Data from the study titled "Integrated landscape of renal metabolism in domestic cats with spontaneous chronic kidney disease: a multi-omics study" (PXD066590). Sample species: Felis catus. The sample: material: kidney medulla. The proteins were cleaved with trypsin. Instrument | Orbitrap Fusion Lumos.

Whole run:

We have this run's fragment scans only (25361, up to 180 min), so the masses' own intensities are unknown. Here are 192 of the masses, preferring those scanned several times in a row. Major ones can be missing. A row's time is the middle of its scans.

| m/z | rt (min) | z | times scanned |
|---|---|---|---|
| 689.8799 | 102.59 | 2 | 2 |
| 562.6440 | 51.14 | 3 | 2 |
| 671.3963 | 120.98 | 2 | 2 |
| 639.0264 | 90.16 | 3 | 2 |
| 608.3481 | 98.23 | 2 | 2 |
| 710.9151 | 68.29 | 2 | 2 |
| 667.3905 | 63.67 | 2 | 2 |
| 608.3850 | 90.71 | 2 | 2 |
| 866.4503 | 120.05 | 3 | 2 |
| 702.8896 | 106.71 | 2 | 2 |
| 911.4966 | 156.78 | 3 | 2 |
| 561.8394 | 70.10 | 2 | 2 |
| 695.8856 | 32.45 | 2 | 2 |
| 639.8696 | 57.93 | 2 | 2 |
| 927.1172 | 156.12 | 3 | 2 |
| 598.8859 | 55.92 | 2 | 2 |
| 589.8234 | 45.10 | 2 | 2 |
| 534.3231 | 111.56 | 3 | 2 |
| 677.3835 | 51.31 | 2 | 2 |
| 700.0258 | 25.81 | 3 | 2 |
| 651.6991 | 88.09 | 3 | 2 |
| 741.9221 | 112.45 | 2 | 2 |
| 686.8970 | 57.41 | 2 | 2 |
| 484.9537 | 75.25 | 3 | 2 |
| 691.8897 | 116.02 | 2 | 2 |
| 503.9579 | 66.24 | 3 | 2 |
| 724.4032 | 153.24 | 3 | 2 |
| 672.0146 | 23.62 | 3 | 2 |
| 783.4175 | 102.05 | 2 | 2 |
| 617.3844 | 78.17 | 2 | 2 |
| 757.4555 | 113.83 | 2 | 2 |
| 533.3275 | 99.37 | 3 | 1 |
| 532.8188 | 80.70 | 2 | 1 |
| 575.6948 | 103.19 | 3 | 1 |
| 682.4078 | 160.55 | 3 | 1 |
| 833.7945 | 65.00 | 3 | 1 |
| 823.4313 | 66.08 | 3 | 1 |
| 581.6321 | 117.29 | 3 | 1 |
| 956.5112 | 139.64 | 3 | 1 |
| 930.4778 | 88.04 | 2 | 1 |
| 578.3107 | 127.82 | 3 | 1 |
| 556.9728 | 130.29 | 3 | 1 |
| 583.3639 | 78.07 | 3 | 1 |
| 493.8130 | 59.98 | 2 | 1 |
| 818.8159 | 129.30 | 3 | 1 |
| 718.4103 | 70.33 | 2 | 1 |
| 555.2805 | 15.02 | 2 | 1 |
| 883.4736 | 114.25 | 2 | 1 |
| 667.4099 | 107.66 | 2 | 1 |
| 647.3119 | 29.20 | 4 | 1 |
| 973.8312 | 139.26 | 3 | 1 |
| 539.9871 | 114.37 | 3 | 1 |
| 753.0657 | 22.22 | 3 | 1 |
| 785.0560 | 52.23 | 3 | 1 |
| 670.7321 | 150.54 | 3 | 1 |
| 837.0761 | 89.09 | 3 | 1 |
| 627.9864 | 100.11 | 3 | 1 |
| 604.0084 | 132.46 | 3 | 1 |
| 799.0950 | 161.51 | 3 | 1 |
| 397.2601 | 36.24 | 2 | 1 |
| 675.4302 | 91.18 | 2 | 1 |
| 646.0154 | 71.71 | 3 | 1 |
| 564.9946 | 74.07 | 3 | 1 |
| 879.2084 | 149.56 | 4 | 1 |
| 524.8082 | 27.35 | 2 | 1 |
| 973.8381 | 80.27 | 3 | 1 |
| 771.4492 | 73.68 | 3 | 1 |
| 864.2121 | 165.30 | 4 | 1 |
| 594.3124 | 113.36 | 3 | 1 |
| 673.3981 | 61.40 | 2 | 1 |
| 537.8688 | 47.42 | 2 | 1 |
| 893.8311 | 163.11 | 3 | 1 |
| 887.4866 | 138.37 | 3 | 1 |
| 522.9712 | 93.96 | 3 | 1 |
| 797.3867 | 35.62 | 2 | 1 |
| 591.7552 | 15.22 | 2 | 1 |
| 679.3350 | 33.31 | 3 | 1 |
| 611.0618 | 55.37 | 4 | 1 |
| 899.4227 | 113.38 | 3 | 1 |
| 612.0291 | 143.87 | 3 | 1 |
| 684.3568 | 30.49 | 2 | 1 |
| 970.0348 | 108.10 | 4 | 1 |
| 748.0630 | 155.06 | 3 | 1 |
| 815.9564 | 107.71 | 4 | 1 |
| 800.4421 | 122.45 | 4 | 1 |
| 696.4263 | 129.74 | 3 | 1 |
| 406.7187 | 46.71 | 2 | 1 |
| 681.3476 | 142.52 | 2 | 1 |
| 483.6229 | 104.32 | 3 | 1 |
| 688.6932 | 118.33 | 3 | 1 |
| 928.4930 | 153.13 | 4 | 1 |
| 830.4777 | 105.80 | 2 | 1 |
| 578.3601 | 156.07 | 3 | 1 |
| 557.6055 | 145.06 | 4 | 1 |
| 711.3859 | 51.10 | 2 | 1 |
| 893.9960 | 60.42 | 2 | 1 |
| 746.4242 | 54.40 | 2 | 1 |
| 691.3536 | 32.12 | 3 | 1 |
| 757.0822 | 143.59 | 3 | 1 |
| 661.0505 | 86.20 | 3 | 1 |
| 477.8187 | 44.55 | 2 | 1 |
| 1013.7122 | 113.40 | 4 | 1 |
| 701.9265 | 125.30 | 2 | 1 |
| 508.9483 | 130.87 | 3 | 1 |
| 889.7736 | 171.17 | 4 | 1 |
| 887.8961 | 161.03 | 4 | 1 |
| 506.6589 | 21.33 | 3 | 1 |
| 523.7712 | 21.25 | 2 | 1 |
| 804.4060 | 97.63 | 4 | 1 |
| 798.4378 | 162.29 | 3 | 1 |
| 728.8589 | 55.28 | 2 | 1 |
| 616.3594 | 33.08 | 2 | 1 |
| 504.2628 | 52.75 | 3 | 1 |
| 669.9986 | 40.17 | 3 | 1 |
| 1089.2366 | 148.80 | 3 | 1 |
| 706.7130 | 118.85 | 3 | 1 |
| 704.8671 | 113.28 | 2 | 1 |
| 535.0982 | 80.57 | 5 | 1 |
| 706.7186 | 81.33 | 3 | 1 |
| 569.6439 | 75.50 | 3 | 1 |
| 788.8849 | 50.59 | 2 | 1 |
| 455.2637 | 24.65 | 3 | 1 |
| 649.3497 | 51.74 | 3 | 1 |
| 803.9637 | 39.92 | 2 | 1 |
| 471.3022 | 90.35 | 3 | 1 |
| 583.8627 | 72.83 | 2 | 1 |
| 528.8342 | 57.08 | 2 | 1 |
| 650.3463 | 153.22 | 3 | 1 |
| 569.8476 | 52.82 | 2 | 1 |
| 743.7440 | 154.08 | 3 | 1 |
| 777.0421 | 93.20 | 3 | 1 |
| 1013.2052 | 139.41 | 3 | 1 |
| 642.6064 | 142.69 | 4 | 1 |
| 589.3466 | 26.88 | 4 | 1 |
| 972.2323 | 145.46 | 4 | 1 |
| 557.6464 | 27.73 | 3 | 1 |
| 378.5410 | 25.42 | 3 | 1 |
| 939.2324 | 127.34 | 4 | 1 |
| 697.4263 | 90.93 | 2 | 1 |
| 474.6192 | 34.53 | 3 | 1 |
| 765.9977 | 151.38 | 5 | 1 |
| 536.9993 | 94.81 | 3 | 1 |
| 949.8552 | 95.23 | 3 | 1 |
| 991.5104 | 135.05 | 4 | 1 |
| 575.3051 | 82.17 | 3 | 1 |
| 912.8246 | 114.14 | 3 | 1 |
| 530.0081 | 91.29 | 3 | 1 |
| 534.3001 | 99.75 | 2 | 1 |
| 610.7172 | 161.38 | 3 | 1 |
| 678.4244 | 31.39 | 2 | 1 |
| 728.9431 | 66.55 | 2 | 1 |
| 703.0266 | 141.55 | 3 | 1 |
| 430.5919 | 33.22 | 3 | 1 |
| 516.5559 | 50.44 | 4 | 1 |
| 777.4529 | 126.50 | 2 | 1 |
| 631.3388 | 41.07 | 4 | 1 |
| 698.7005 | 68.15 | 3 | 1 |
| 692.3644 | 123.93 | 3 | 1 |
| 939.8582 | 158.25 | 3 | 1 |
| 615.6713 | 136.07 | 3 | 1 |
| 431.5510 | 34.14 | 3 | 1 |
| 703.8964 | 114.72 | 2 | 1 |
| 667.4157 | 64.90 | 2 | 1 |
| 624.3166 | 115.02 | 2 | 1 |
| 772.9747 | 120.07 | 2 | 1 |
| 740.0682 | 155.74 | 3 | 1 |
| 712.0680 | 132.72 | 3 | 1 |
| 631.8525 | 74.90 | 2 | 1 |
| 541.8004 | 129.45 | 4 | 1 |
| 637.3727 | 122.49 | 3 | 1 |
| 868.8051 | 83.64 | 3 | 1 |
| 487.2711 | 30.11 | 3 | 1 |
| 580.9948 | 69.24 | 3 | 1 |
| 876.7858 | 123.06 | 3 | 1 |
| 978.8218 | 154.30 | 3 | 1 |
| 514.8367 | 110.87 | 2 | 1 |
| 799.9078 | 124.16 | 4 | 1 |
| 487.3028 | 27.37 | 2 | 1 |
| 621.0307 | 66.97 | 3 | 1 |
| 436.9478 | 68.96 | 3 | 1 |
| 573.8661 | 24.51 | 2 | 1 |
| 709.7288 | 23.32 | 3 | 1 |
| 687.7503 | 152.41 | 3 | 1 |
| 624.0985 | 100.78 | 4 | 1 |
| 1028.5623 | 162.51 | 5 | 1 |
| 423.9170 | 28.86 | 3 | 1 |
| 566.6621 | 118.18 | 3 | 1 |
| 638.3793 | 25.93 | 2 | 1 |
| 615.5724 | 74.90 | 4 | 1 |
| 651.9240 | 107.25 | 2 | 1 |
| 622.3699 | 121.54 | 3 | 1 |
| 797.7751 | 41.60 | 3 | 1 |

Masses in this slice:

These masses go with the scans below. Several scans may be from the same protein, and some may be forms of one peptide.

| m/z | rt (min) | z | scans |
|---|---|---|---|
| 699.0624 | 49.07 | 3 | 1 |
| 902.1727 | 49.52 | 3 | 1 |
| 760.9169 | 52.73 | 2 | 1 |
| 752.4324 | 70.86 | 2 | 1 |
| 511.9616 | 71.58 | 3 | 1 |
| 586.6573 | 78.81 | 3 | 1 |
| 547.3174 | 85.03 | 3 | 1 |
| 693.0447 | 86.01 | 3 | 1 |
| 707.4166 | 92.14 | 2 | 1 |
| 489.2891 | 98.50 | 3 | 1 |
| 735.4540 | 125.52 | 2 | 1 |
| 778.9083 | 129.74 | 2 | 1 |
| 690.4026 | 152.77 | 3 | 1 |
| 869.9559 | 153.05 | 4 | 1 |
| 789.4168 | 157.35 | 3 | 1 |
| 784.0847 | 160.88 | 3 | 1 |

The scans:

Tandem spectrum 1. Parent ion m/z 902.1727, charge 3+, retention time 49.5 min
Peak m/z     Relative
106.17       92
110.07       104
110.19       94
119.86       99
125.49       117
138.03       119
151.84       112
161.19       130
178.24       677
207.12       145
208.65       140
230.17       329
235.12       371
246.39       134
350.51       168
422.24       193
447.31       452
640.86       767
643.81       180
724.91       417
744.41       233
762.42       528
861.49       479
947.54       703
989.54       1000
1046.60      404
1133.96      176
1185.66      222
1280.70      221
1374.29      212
Peak assignments: 447.31 (y2 +AK(tmt)), 947.54 (y7), 1046.60 (y8 +V), 1280.70 (y10 +PH), 640.86 (y10++), 724.91 (y12++ +PA), 762.42 (b6), 861.49 (b7 +V), 989.54 (b8 +Q), 1185.66 (b10 +PV), 744.41 (b6-H2O), 207.12 (internal PH-CO), 235.12 (internal PH), 110.07 (immonium H), 230.17 (whole tag)
Candidate sequences:
#1 (tmt)-TVTSGSVQPVAPAPHVGQTVDAK(tmt)	very likely, 90%
Protein: RAB11 family interacting protein 5 (RAB11FIP5, A0ABI7XL84)

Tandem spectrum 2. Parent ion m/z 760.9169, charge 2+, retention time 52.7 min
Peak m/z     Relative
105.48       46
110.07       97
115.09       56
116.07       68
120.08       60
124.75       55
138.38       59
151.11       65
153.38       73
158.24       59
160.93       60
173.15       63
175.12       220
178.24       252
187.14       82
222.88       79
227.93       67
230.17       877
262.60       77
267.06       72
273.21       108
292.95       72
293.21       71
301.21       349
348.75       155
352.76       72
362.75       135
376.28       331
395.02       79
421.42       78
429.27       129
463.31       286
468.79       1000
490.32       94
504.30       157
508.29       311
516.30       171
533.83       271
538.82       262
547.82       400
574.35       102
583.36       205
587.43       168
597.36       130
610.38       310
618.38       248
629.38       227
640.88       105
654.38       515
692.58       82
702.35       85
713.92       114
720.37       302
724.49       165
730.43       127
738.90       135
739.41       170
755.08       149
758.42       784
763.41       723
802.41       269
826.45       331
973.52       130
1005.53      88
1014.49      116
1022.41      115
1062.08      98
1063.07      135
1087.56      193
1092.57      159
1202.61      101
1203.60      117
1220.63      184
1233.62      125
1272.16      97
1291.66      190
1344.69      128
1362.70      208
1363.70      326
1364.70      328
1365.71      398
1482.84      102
Peak assignments: 175.12 (y1 +R), 763.41 (y7), 1005.53 (y9 +LE), 1092.57 (y10 +S), 1220.63 (y11 +Q), 301.21 (b1 +(tmt)-A), 429.27 (b2 +Q), 516.30 (b3 +S), 629.38 (b4 +L), 758.42 (b5 +E), 1233.62 (b10), 1202.61 (y11-H2O), 1203.60 (y11-NH3), 273.21 (a1), 730.43 (a5), 230.17 (whole tag)
Candidate sequences:
#1 (tmt)-AQSLEPYGTGLR	near certain, 99%
Protein: KN motif and ankyrin repeat domain-containing protein 2 (KANK2, A0ABI7YVR2)

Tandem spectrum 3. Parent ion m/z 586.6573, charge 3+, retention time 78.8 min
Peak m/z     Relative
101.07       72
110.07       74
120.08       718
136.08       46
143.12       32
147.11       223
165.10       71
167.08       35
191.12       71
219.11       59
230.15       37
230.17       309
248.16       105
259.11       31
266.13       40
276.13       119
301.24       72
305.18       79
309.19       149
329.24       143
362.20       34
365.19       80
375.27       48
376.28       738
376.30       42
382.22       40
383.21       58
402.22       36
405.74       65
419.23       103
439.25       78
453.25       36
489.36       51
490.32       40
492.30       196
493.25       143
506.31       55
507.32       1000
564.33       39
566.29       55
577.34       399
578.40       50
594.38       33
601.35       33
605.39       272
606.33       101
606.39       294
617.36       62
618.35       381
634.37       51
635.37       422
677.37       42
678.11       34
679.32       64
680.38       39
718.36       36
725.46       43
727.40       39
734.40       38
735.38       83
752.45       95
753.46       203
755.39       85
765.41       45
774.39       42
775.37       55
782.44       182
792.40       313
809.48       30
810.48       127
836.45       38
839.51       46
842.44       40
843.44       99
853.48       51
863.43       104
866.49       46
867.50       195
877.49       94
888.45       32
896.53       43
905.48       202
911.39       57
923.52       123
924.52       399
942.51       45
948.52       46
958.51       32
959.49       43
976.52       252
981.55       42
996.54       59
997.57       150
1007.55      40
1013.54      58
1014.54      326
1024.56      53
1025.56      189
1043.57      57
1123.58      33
Peak assignments: 376.28 (y1 +K(tmt)), 507.32 (y2 +M), 635.37 (y3 +Q), 782.44 (y4 +F), 853.48 (y5 +A), 365.19 (b3 +LNH), 493.25 (b4 +Q), 606.33 (b5 +L), 735.38 (b6 +E), 792.40 (b7 +G), 905.48 (b8 +L), 453.25 (b8++), 976.52 (b9 +A), 1123.58 (b10 +F), 618.35 (y3-NH3), 765.41 (y4-NH3), 383.21 (y4-NH3++), 836.45 (y5-NH3), 718.36 (b6-NH3), 774.39 (b7-H2O), 775.37 (b7-NH3), 888.45 (b8-NH3), 958.51 (b9-H2O), 959.49 (b9-NH3), 877.49 (a8), 948.52 (a9), 191.12 (internal AF-CO), 219.11 (internal AF), 266.13 (internal HQ), 276.13 (internal FQ), 101.07 (immonium Q), 110.07 (immonium H), 120.08 (immonium F), 230.17 (whole tag)
Candidate sequences:
#1 LNHQLEGLAFQMK(tmt)	near certain, 99%
Protein: Apolipoprotein A-IV (APOA4, M3W955)

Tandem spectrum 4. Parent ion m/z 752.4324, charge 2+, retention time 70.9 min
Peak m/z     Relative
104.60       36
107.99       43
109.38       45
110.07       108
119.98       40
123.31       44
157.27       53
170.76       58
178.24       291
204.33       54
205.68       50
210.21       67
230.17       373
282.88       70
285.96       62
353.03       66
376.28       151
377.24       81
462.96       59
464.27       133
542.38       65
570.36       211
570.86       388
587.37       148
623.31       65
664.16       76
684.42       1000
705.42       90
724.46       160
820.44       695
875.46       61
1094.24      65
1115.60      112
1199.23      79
Peak assignments: 376.28 (y1 +K(tmt)), 587.37 (y3 +PN), 684.42 (y4 +P), 377.24 (b1 +(tmt)-F), 464.27 (b2 +S), 705.42 (b4 +LQ), 820.44 (b5 +D), 230.17 (whole tag)
Candidate sequences:
#1 (tmt)-FSLQDPPNK(tmt)	near certain, 99%
Protein: UDP-glucose 6-dehydrogenase (UGDH, A0ABI7YGM7)

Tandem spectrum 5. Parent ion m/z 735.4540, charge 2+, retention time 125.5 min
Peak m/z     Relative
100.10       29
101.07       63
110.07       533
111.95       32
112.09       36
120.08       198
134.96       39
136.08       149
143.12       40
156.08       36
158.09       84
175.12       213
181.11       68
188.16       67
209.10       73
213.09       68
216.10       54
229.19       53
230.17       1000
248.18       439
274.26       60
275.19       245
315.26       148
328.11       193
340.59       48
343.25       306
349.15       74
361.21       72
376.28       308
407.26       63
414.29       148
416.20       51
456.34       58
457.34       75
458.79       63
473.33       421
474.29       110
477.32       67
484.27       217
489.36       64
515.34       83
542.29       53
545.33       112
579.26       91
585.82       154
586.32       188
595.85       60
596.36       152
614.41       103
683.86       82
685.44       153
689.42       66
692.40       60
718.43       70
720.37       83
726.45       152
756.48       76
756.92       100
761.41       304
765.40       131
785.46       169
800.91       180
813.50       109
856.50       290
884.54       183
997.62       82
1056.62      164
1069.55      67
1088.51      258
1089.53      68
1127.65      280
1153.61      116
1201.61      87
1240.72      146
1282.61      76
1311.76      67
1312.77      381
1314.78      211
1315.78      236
Peak assignments: 175.12 (y1 +R), 785.46 (y8), 856.50 (y9 +A), 1056.62 (y11 +TV), 1127.65 (y12 +A), 343.25 (b1 +(tmt)-L), 414.29 (b2 +A), 515.34 (b3 +T), 614.41 (b4 +V), 685.44 (b5 +A), 756.48 (b6 +A), 813.50 (b7 +G), 884.54 (b8 +A), 997.62 (b9 +L), 158.09 (y1-NH3), 315.26 (a1), 726.45 (precursor-H2O++), 101.07 (immonium Q), 112.09 (immonium R-NH3), 230.17 (whole tag)
Candidate sequences:
#1 (tmt)-LATVAAGALQGLR	near certain, 99%
Protein: LRRCT domain-containing protein (LRG1, A0ABI8ARC5)

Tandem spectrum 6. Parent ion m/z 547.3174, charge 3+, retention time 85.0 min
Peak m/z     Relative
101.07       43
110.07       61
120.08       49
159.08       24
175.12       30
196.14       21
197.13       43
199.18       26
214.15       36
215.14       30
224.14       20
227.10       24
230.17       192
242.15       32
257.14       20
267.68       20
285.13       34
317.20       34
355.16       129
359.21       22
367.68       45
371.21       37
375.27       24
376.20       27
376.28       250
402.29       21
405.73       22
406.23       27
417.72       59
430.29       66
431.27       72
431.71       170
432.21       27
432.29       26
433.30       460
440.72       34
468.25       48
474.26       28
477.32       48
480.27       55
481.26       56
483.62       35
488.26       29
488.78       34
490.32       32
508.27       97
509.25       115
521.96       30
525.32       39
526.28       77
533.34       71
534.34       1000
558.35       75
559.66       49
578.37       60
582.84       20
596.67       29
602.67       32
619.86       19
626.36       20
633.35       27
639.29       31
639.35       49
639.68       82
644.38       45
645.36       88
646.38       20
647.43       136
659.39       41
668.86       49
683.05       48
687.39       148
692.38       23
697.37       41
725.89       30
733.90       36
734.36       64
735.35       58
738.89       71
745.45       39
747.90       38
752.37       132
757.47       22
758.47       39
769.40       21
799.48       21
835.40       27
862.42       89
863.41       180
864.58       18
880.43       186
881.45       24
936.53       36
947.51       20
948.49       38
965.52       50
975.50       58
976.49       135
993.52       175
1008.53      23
Peak assignments: 376.28 (y1 +K(tmt)), 433.30 (y2 +G), 534.34 (y3 +T), 267.68 (y3++), 647.43 (y4 +I), 626.36 (y9++), 242.15 (b2 +QL), 526.28 (b4 +FH), 752.37 (b6 +PE), 880.43 (b7 +Q), 440.72 (b7++), 993.52 (b8 +L), 224.14 (b2-H2O), 371.21 (b3-H2O), 508.27 (b4-H2O), 509.25 (b4-NH3), 734.36 (b6-H2O), 735.35 (b6-NH3), 367.68 (b6-H2O++), 862.42 (b7-H2O), 863.41 (b7-NH3), 431.71 (b7-H2O++), 432.21 (b7-NH3++), 975.50 (b8-H2O), 976.49 (b8-NH3), 488.26 (b8-H2O++), 101.07 (a1), 214.15 (a2), 965.52 (a8), 159.08 (internal TG), 197.13 (internal IT-H2O), 215.14 (internal IT), 227.10 (internal PE), 257.14 (internal FH-CO), 285.13 (internal FH), 355.16 (internal PEQ), 468.25 (internal PEQL), 110.07 (immonium H), 120.08 (immonium F), 230.17 (whole tag)
Candidate sequences:
#1 QLFHPEQLITGK(tmt)	near certain, 99%
Protein: Tubulin alpha 1c (A0ABI7ZID2)

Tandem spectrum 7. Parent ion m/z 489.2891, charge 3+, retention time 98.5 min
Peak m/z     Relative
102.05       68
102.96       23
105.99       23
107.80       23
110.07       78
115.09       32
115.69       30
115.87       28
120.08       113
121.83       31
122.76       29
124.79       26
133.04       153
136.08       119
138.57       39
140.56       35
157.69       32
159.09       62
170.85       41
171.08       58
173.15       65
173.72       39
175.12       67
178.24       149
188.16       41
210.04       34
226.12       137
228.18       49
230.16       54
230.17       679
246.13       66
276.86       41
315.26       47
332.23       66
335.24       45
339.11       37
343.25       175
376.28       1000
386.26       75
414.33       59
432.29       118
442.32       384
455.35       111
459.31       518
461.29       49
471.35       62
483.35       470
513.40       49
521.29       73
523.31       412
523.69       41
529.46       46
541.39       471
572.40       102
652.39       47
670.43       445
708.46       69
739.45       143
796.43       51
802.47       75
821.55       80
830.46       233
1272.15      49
Peak assignments: 376.28 (y1 +K(tmt)), 523.31 (y2 +M(ox)), 796.43 (y4 +C(cam)I), 343.25 (b1 +(tmt)-L), 442.32 (b2 +V), 541.39 (b3 +V), 670.43 (b4 +E), 830.46 (b5 +C(cam)), 459.31 (y2-CH4SO), 572.40 (y3-CH4SO), 315.26 (a1), 414.33 (a2), 513.40 (a3), 802.47 (a5), 102.05 (immonium E), 133.04 (immonium C(cam)), 230.17 (whole tag)
Candidate sequences:
#1 (tmt)-LVVEC(cam)IM(ox)K(tmt)	near certain, 99%
Protein: Cytosolic fatty-acid binding proteins domain-containing protein (FABP4, A0ABI7W7X0)

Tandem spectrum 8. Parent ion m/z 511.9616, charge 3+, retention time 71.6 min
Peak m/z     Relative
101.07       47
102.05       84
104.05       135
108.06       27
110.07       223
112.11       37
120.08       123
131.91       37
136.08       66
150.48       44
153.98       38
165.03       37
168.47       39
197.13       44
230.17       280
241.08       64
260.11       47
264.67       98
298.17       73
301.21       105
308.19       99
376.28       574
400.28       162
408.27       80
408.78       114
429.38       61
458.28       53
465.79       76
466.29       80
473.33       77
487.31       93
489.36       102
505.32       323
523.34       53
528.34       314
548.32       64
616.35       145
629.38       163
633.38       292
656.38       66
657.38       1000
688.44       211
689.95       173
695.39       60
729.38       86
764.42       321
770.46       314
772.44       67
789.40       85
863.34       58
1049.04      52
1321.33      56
Peak assignments: 376.28 (y1 +K(tmt)), 505.32 (y2 +E), 633.38 (y3 +Q), 764.42 (y4 +M), 301.21 (b1 +(tmt)-A), 400.28 (b2 +V), 528.34 (b3 +Q), 657.38 (b4 +E), 770.46 (b5 +I), 487.31 (y2-H2O), 616.35 (y3-NH3), 308.19 (y3-H2O++), 629.38 (a4), 260.11 (internal MQ), 101.07 (immonium Q), 102.05 (immonium E), 104.05 (immonium M), 230.17 (whole tag)
Candidate sequences:
#1 (tmt)-AVQEIMQEK(tmt)	near certain, 99%
Protein: Trifunctional purine biosynthetic protein adenosine-3 (GART, A0ABI7YY15)

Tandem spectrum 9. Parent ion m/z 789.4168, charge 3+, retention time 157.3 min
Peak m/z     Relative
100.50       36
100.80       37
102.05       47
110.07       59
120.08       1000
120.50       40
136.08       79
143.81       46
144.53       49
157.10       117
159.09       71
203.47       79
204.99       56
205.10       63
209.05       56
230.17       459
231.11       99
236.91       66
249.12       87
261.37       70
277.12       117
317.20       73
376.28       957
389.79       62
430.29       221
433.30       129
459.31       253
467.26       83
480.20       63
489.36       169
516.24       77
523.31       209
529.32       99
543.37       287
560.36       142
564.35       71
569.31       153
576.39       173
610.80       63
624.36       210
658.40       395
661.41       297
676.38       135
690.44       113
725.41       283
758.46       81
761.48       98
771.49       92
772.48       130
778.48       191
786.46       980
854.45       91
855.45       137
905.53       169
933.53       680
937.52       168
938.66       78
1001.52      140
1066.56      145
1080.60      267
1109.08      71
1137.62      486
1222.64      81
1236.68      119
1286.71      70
Peak assignments: 376.28 (y1 +K(tmt)), 523.31 (y2 +M(ox)), 624.36 (y3 +T), 725.41 (y4 +T), 854.45 (y5 +E), 1001.52 (y6 +F), 317.20 (b1 +(tmt)-S), 430.29 (b2 +L), 543.37 (b3 +I), 658.40 (b4 +D), 786.46 (b5 +Q), 933.53 (b6 +F), 1080.60 (b7 +F), 1137.62 (b8 +G), 1236.68 (b9 +V), 459.31 (y2-CH4SO), 560.36 (y3-CH4SO), 661.41 (y4-CH4SO), 937.52 (y6-CH4SO), 1066.56 (y7-CH4SO), 758.46 (a5), 905.53 (a6), 157.10 (internal GV), 205.10 (internal FG), 249.12 (internal EF-CO), 277.12 (internal EF), 102.05 (immonium E), 120.08 (immonium F), 230.17 (whole tag)
Candidate sequences:
#1 (tmt)-SLIDQFFGVEFETTM(ox)K(tmt)	near certain, 99%
Protein: Ubiquitin carboxyl-terminal hydrolase (USP14, A0ABI7WMJ3)

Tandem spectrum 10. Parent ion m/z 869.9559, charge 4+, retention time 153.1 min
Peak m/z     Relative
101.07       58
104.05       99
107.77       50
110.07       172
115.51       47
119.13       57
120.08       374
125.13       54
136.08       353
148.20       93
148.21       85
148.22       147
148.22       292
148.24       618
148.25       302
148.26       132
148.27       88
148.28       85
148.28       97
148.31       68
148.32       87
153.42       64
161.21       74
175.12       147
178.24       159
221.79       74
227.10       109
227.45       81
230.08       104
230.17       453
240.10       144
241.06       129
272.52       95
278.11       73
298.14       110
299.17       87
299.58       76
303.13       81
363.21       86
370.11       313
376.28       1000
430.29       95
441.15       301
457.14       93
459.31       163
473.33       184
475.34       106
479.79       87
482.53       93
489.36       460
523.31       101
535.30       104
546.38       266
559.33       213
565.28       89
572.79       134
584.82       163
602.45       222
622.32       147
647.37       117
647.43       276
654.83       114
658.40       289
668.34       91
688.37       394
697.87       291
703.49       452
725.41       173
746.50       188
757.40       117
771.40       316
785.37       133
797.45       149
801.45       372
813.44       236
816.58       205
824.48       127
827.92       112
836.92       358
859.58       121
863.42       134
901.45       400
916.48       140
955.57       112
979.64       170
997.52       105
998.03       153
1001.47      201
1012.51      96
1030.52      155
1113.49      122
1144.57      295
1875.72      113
Peak assignments: 376.28 (y1 +K(tmt)), 489.36 (y2 +L), 602.45 (y3 +L), 703.49 (y4 +T), 816.58 (y5 +I), 979.64 (y6 +Y), 559.33 (b3 +(tmt)-SIE), 688.37 (b4 +E), 801.45 (b5 +L), 916.48 (b6 +N(deam)), 1030.52 (b7 +N), 1144.57 (b8 +N), 1012.51 (b7-H2O), 303.13 (internal SQS), 101.07 (immonium Q), 120.08 (immonium F), 136.08 (immonium Y), 230.17 (whole tag)
Candidate sequences:
#1 (tmt)-SIEELN(deam)NNVESVSQSSSSTFQYITLLK(tmt)	very likely, 95%
Protein: Fibrinogen beta chain (FGB, A0ABI7Z0Z5)

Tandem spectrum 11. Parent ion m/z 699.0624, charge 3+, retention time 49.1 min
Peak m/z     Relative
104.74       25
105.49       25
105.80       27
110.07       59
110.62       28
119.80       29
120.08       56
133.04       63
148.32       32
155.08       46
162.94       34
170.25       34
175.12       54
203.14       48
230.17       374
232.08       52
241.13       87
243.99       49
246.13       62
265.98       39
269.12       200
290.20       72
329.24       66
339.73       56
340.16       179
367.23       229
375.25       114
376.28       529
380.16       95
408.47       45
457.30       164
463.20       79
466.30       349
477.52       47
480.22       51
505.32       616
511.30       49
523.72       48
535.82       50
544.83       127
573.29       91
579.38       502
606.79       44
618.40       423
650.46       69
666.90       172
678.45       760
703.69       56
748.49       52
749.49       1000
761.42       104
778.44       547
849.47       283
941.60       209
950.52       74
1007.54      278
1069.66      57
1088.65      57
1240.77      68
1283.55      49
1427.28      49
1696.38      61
Peak assignments: 376.28 (y1 +K(tmt)), 505.32 (y2 +E), 618.40 (y3 +L), 778.44 (y4 +C(cam)), 849.47 (y5 +A), 950.52 (y6 +T), 1007.54 (y7 +G), 367.23 (b1 +(tmt)-H), 466.30 (b2 +V), 579.38 (b3 +L), 290.20 (b3++), 678.45 (b4 +V), 339.73 (b4++), 749.49 (b5 +A), 375.25 (b5++), 1088.65 (b9), 544.83 (b9++), 535.82 (b9-H2O++), 650.46 (a4), 155.08 (internal PG), 232.08 (internal AC(cam)), 269.12 (internal PGN), 340.16 (internal APGN), 110.07 (immonium H), 133.04 (immonium C(cam)), 230.17 (whole tag)
Candidate sequences:
#1 (tmt)-HVLVAPGNAGTAC(cam)LEK(tmt)	near certain, 99%
Protein: Trifunctional purine biosynthetic protein adenosine-3 (GART, A0ABI7YY15)

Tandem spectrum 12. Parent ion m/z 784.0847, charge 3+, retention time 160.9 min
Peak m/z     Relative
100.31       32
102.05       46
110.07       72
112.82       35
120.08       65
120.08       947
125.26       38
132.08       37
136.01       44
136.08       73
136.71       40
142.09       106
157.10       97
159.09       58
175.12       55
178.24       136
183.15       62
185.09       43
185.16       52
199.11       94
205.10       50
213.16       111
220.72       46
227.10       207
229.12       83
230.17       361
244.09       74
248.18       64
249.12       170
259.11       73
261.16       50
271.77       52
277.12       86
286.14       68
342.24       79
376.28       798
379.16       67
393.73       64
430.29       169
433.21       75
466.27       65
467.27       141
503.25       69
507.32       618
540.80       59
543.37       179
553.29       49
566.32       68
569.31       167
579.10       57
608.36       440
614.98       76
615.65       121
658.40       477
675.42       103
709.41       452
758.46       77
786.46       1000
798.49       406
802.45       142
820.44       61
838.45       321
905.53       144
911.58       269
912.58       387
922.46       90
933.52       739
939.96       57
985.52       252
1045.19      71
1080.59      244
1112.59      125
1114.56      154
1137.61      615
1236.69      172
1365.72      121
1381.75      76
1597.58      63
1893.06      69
Relative to scan 9, this peptide measures about 16.00 Da lighter. Shared peaks include that scan's b3, b4, b5, b6, b7, b8, b9 and y1. Shifted by that mass: scan 9's y2 to 507.32, y3 to 608.36, y4 to 709.41, y5 to 838.45, y6 to 985.52.
Peak assignments: 376.28 (y1 +K(tmt)), 507.32 (y2 +M), 608.36 (y3 +T), 709.41 (y4 +T), 838.45 (y5 +E), 985.52 (y6 +F), 1114.56 (y7 +E), 430.29 (b2 +(tmt)-SL), 543.37 (b3 +I), 658.40 (b4 +D), 786.46 (b5 +Q), 933.52 (b6 +F), 1080.59 (b7 +F), 1137.61 (b8 +G), 1236.69 (b9 +V), 1365.72 (b10 +E), 820.44 (y5-H2O), 758.46 (a5), 905.53 (a6), 157.10 (internal GV), 205.10 (internal FG), 229.12 (internal ID), 244.09 (internal DQ), 249.12 (internal EF-CO), 259.11 (internal EF-H2O), 277.12 (internal EF), 286.14 (internal GVE), 433.21 (internal FGVE), 102.05 (immonium E), 120.08 (immonium F), 230.17 (whole tag)
Candidate sequences:
#1 (tmt)-SLIDQFFGVEFETTMK(tmt)	near certain, 99%
Protein: Ubiquitin carboxyl-terminal hydrolase (USP14, A0ABI7WMJ3)

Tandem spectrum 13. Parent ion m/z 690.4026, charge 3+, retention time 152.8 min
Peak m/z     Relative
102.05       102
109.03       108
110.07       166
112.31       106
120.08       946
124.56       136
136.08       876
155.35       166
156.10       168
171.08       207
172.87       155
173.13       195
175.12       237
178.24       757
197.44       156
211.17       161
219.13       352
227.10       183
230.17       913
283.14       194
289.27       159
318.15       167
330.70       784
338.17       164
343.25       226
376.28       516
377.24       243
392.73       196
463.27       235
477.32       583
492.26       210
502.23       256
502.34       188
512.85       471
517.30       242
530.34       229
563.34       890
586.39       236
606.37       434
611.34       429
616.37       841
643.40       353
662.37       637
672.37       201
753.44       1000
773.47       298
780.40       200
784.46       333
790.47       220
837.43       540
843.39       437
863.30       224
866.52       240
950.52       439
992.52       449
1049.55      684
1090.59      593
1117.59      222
Peak assignments: 376.28 (y1 +K(tmt)), 477.32 (y2 +T), 606.37 (y3 +E), 753.44 (y4 +F), 866.52 (y5 +I), 377.24 (b1 +(tmt)-F), 563.34 (b3 +SV), 773.47 (b5 +PL), 1090.59 (b8 +STE), 102.05 (immonium E), 120.08 (immonium F), 230.17 (whole tag)
Candidate sequences:
#1 (tmt)-FSVPLSTELIFETK(tmt)	near certain, 99%
Protein: MICOS complex subunit (APOOL, A0ABI7VTV2)

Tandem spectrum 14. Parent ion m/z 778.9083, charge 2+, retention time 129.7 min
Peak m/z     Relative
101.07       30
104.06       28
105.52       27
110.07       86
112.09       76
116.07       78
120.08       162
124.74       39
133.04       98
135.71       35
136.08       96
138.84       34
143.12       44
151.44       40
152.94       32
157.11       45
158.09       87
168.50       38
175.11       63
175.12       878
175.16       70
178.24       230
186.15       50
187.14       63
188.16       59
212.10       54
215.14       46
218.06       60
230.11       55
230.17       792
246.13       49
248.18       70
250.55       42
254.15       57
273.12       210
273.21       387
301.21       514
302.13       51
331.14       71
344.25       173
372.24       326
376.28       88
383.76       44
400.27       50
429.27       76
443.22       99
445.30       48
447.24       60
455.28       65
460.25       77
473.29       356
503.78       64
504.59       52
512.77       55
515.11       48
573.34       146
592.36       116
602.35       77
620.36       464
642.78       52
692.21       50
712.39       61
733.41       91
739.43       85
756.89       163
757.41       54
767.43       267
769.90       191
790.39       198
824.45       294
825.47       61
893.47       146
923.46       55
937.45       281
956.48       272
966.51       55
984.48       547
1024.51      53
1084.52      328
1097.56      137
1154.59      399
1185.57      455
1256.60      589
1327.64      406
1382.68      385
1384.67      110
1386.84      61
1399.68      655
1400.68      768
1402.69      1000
Peak assignments: 175.12 (y1 +R), 460.25 (y4 +GID), 573.34 (y5 +I), 790.39 (y7 +GC(cam)), 937.45 (y8 +F), 1084.52 (y9 +F), 1185.57 (y10 +T), 1256.60 (y11 +A), 301.21 (b1 +(tmt)-A), 372.24 (b2 +A), 473.29 (b3 +T), 620.36 (b4 +F), 767.43 (b5 +F), 824.45 (b6 +G), 984.48 (b7 +C(cam)), 1097.56 (b8 +I), 1154.59 (b9 +G), 1382.68 (b11 +ID), 157.11 (y1-H2O), 158.09 (y1-NH3), 273.12 (y2-NH3), 443.22 (y4-NH3), 455.28 (b3-H2O), 602.35 (b4-H2O), 273.21 (a1), 344.25 (a2), 445.30 (a3), 592.36 (a4), 739.43 (a5), 956.48 (a7), 769.90 (precursor-H2O++), 218.06 (internal GC(cam)), 331.14 (internal GC(cam)I), 112.09 (immonium R-NH3), 120.08 (immonium F), 133.04 (immonium C(cam)), 230.17 (whole tag)
Candidate sequences:
#1 (tmt)-AATFFGC(cam)IGIDR	near certain, 99%
Protein: Adenosine kinase (ADK, A0ABI8A0C3)

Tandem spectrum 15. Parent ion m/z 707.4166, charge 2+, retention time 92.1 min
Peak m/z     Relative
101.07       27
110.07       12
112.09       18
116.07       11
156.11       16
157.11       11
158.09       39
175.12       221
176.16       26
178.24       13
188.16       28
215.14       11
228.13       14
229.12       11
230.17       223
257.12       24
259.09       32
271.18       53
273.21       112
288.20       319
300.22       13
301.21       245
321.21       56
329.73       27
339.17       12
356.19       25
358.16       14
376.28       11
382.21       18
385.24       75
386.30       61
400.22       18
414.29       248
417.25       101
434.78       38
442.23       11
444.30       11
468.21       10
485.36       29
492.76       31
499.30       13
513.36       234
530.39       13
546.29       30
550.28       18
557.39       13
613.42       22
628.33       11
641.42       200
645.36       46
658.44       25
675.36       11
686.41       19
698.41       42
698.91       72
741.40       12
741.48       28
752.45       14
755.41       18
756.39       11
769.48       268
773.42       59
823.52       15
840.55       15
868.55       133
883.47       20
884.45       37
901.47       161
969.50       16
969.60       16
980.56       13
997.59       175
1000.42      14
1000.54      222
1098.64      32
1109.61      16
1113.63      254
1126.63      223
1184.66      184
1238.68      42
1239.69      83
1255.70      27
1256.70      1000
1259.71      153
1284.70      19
Peak assignments: 175.12 (y1 +R), 288.20 (y2 +L), 417.25 (y3 +E), 546.29 (y4 +E), 645.36 (y5 +V), 773.42 (y6 +Q), 901.47 (y7 +Q), 1000.54 (y8 +V), 1113.63 (y9 +L), 301.21 (b1 +(tmt)-A), 414.29 (b2 +L), 513.36 (b3 +V), 641.42 (b4 +Q), 769.48 (b5 +Q), 868.55 (b6 +V), 997.59 (b7 +E), 1126.63 (b8 +E), 157.11 (y1-H2O), 158.09 (y1-NH3), 271.18 (y2-NH3), 400.22 (y3-NH3), 628.33 (y5-NH3), 755.41 (y6-H2O), 756.39 (y6-NH3), 883.47 (y7-H2O), 884.45 (y7-NH3), 442.23 (y7-H2O++), 752.45 (b5-NH3), 980.56 (b7-NH3), 1109.61 (b8-NH3), 273.21 (a1), 386.30 (a2), 485.36 (a3), 613.42 (a4), 741.48 (a5), 840.55 (a6), 969.60 (a7), 1098.64 (a8), 698.41 (precursor-H2O++), 698.91 (precursor-NH3++), 228.13 (internal VQ), 229.12 (internal VE), 257.12 (internal QQ), 259.09 (internal EE), 356.19 (internal VQQ), 358.16 (internal VEE), 101.07 (immonium Q), 112.09 (immonium R-NH3), 230.17 (whole tag)
Candidate sequences:
#1 (tmt)-ALVQQVEELR	near certain, 99%
Protein: Apolipoprotein A-IV (APOA4, M3W955)

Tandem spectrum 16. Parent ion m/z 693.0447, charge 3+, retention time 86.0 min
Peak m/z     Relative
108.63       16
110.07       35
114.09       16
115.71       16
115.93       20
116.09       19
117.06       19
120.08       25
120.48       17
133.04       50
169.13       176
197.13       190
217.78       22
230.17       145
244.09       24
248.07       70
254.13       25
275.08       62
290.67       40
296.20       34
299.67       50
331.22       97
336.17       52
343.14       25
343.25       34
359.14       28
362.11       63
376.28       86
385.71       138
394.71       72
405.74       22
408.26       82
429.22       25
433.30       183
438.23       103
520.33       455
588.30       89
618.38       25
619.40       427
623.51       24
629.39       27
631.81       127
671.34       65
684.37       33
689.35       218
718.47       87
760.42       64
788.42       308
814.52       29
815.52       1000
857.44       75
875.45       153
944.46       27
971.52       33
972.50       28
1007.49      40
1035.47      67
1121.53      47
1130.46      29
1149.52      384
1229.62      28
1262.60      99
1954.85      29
Peak assignments: 376.28 (y1 +K(tmt)), 433.30 (y2 +G), 520.33 (y3 +S), 619.40 (y4 +V), 718.47 (y5 +V), 815.52 (y6 +P), 408.26 (y6++), 331.22 (b1 +(tmt)-T), 588.30 (b3 +PC(cam)), 689.35 (b4 +T), 788.42 (b5 +V), 875.45 (b6 +S), 1035.47 (b7 +C(cam)), 1149.52 (b8 +N), 1262.60 (b9 +I), 671.34 (b4-H2O), 857.44 (b6-H2O), 760.42 (a5), 1007.49 (a7), 1121.53 (a8), 169.13 (internal PV-CO), 197.13 (internal PV), 248.07 (internal SC(cam)), 275.08 (internal C(cam)N), 296.20 (internal PVV), 359.14 (internal PC(cam)T), 362.11 (internal SC(cam)N), 133.04 (immonium C(cam)), 230.17 (whole tag)
Candidate sequences:
#1 (tmt)-TPC(cam)TVSC(cam)NIPVVSGK(tmt)	near certain, 99%
Protein: Fibrinogen beta chain (FGB, A0ABI7Z0Z5)

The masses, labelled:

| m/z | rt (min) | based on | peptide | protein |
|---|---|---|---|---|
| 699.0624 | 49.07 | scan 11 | (tmt)-HVLVAPGNAGTAC(cam)LEK(tmt) | GART |
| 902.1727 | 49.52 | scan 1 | (tmt)-TVTSGSVQPVAPAPHVGQTVDAK(tmt) | RAB11FIP5 |
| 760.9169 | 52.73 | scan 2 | (tmt)-AQSLEPYGTGLR | KANK2 |
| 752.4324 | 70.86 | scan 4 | (tmt)-FSLQDPPNK(tmt) | UGDH |
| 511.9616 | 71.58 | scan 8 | (tmt)-AVQEIMQEK(tmt) | GART |
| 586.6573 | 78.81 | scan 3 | LNHQLEGLAFQMK(tmt) | APOA4 |
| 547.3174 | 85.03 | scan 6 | QLFHPEQLITGK(tmt) | Tubulin alpha 1c (A0ABI7ZID2) |
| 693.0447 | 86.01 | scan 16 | (tmt)-TPC(cam)TVSC(cam)NIPVVSGK(tmt) | FGB |
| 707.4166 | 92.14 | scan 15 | (tmt)-ALVQQVEELR | APOA4 |
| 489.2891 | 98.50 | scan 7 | (tmt)-LVVEC(cam)IM(ox)K(tmt) | FABP4 |
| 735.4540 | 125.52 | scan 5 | (tmt)-LATVAAGALQGLR | LRG1 |
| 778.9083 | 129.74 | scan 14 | (tmt)-AATFFGC(cam)IGIDR | ADK |
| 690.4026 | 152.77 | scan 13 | (tmt)-FSVPLSTELIFETK(tmt) | APOOL |
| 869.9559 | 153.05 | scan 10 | (tmt)-SIEELN(deam)NNVESVSQSSSSTFQYITLLK(tmt) | FGB |
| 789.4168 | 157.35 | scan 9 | (tmt)-SLIDQFFGVEFETTM(ox)K(tmt) | USP14 |
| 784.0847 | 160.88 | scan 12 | (tmt)-SLIDQFFGVEFETTMK(tmt) | USP14 |

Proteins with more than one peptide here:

- Scans 3 and 15: 2 peptides of Apolipoprotein A-IV (APOA4, M3W955). These scans cover residues 234-246 and 317-326 of its 382 residues.
- Scans 8 and 11: 2 peptides of Trifunctional purine biosynthetic protein adenosine-3 (GART, A0ABI7YY15). These scans cover residues 29-44 and 170-178 of its 1009 residues.
- Scans 10 and 16: 2 peptides of Fibrinogen beta chain (FGB, A0ABI7Z0Z5). These scans cover residues 166-192 and 265-279 of its 531 residues.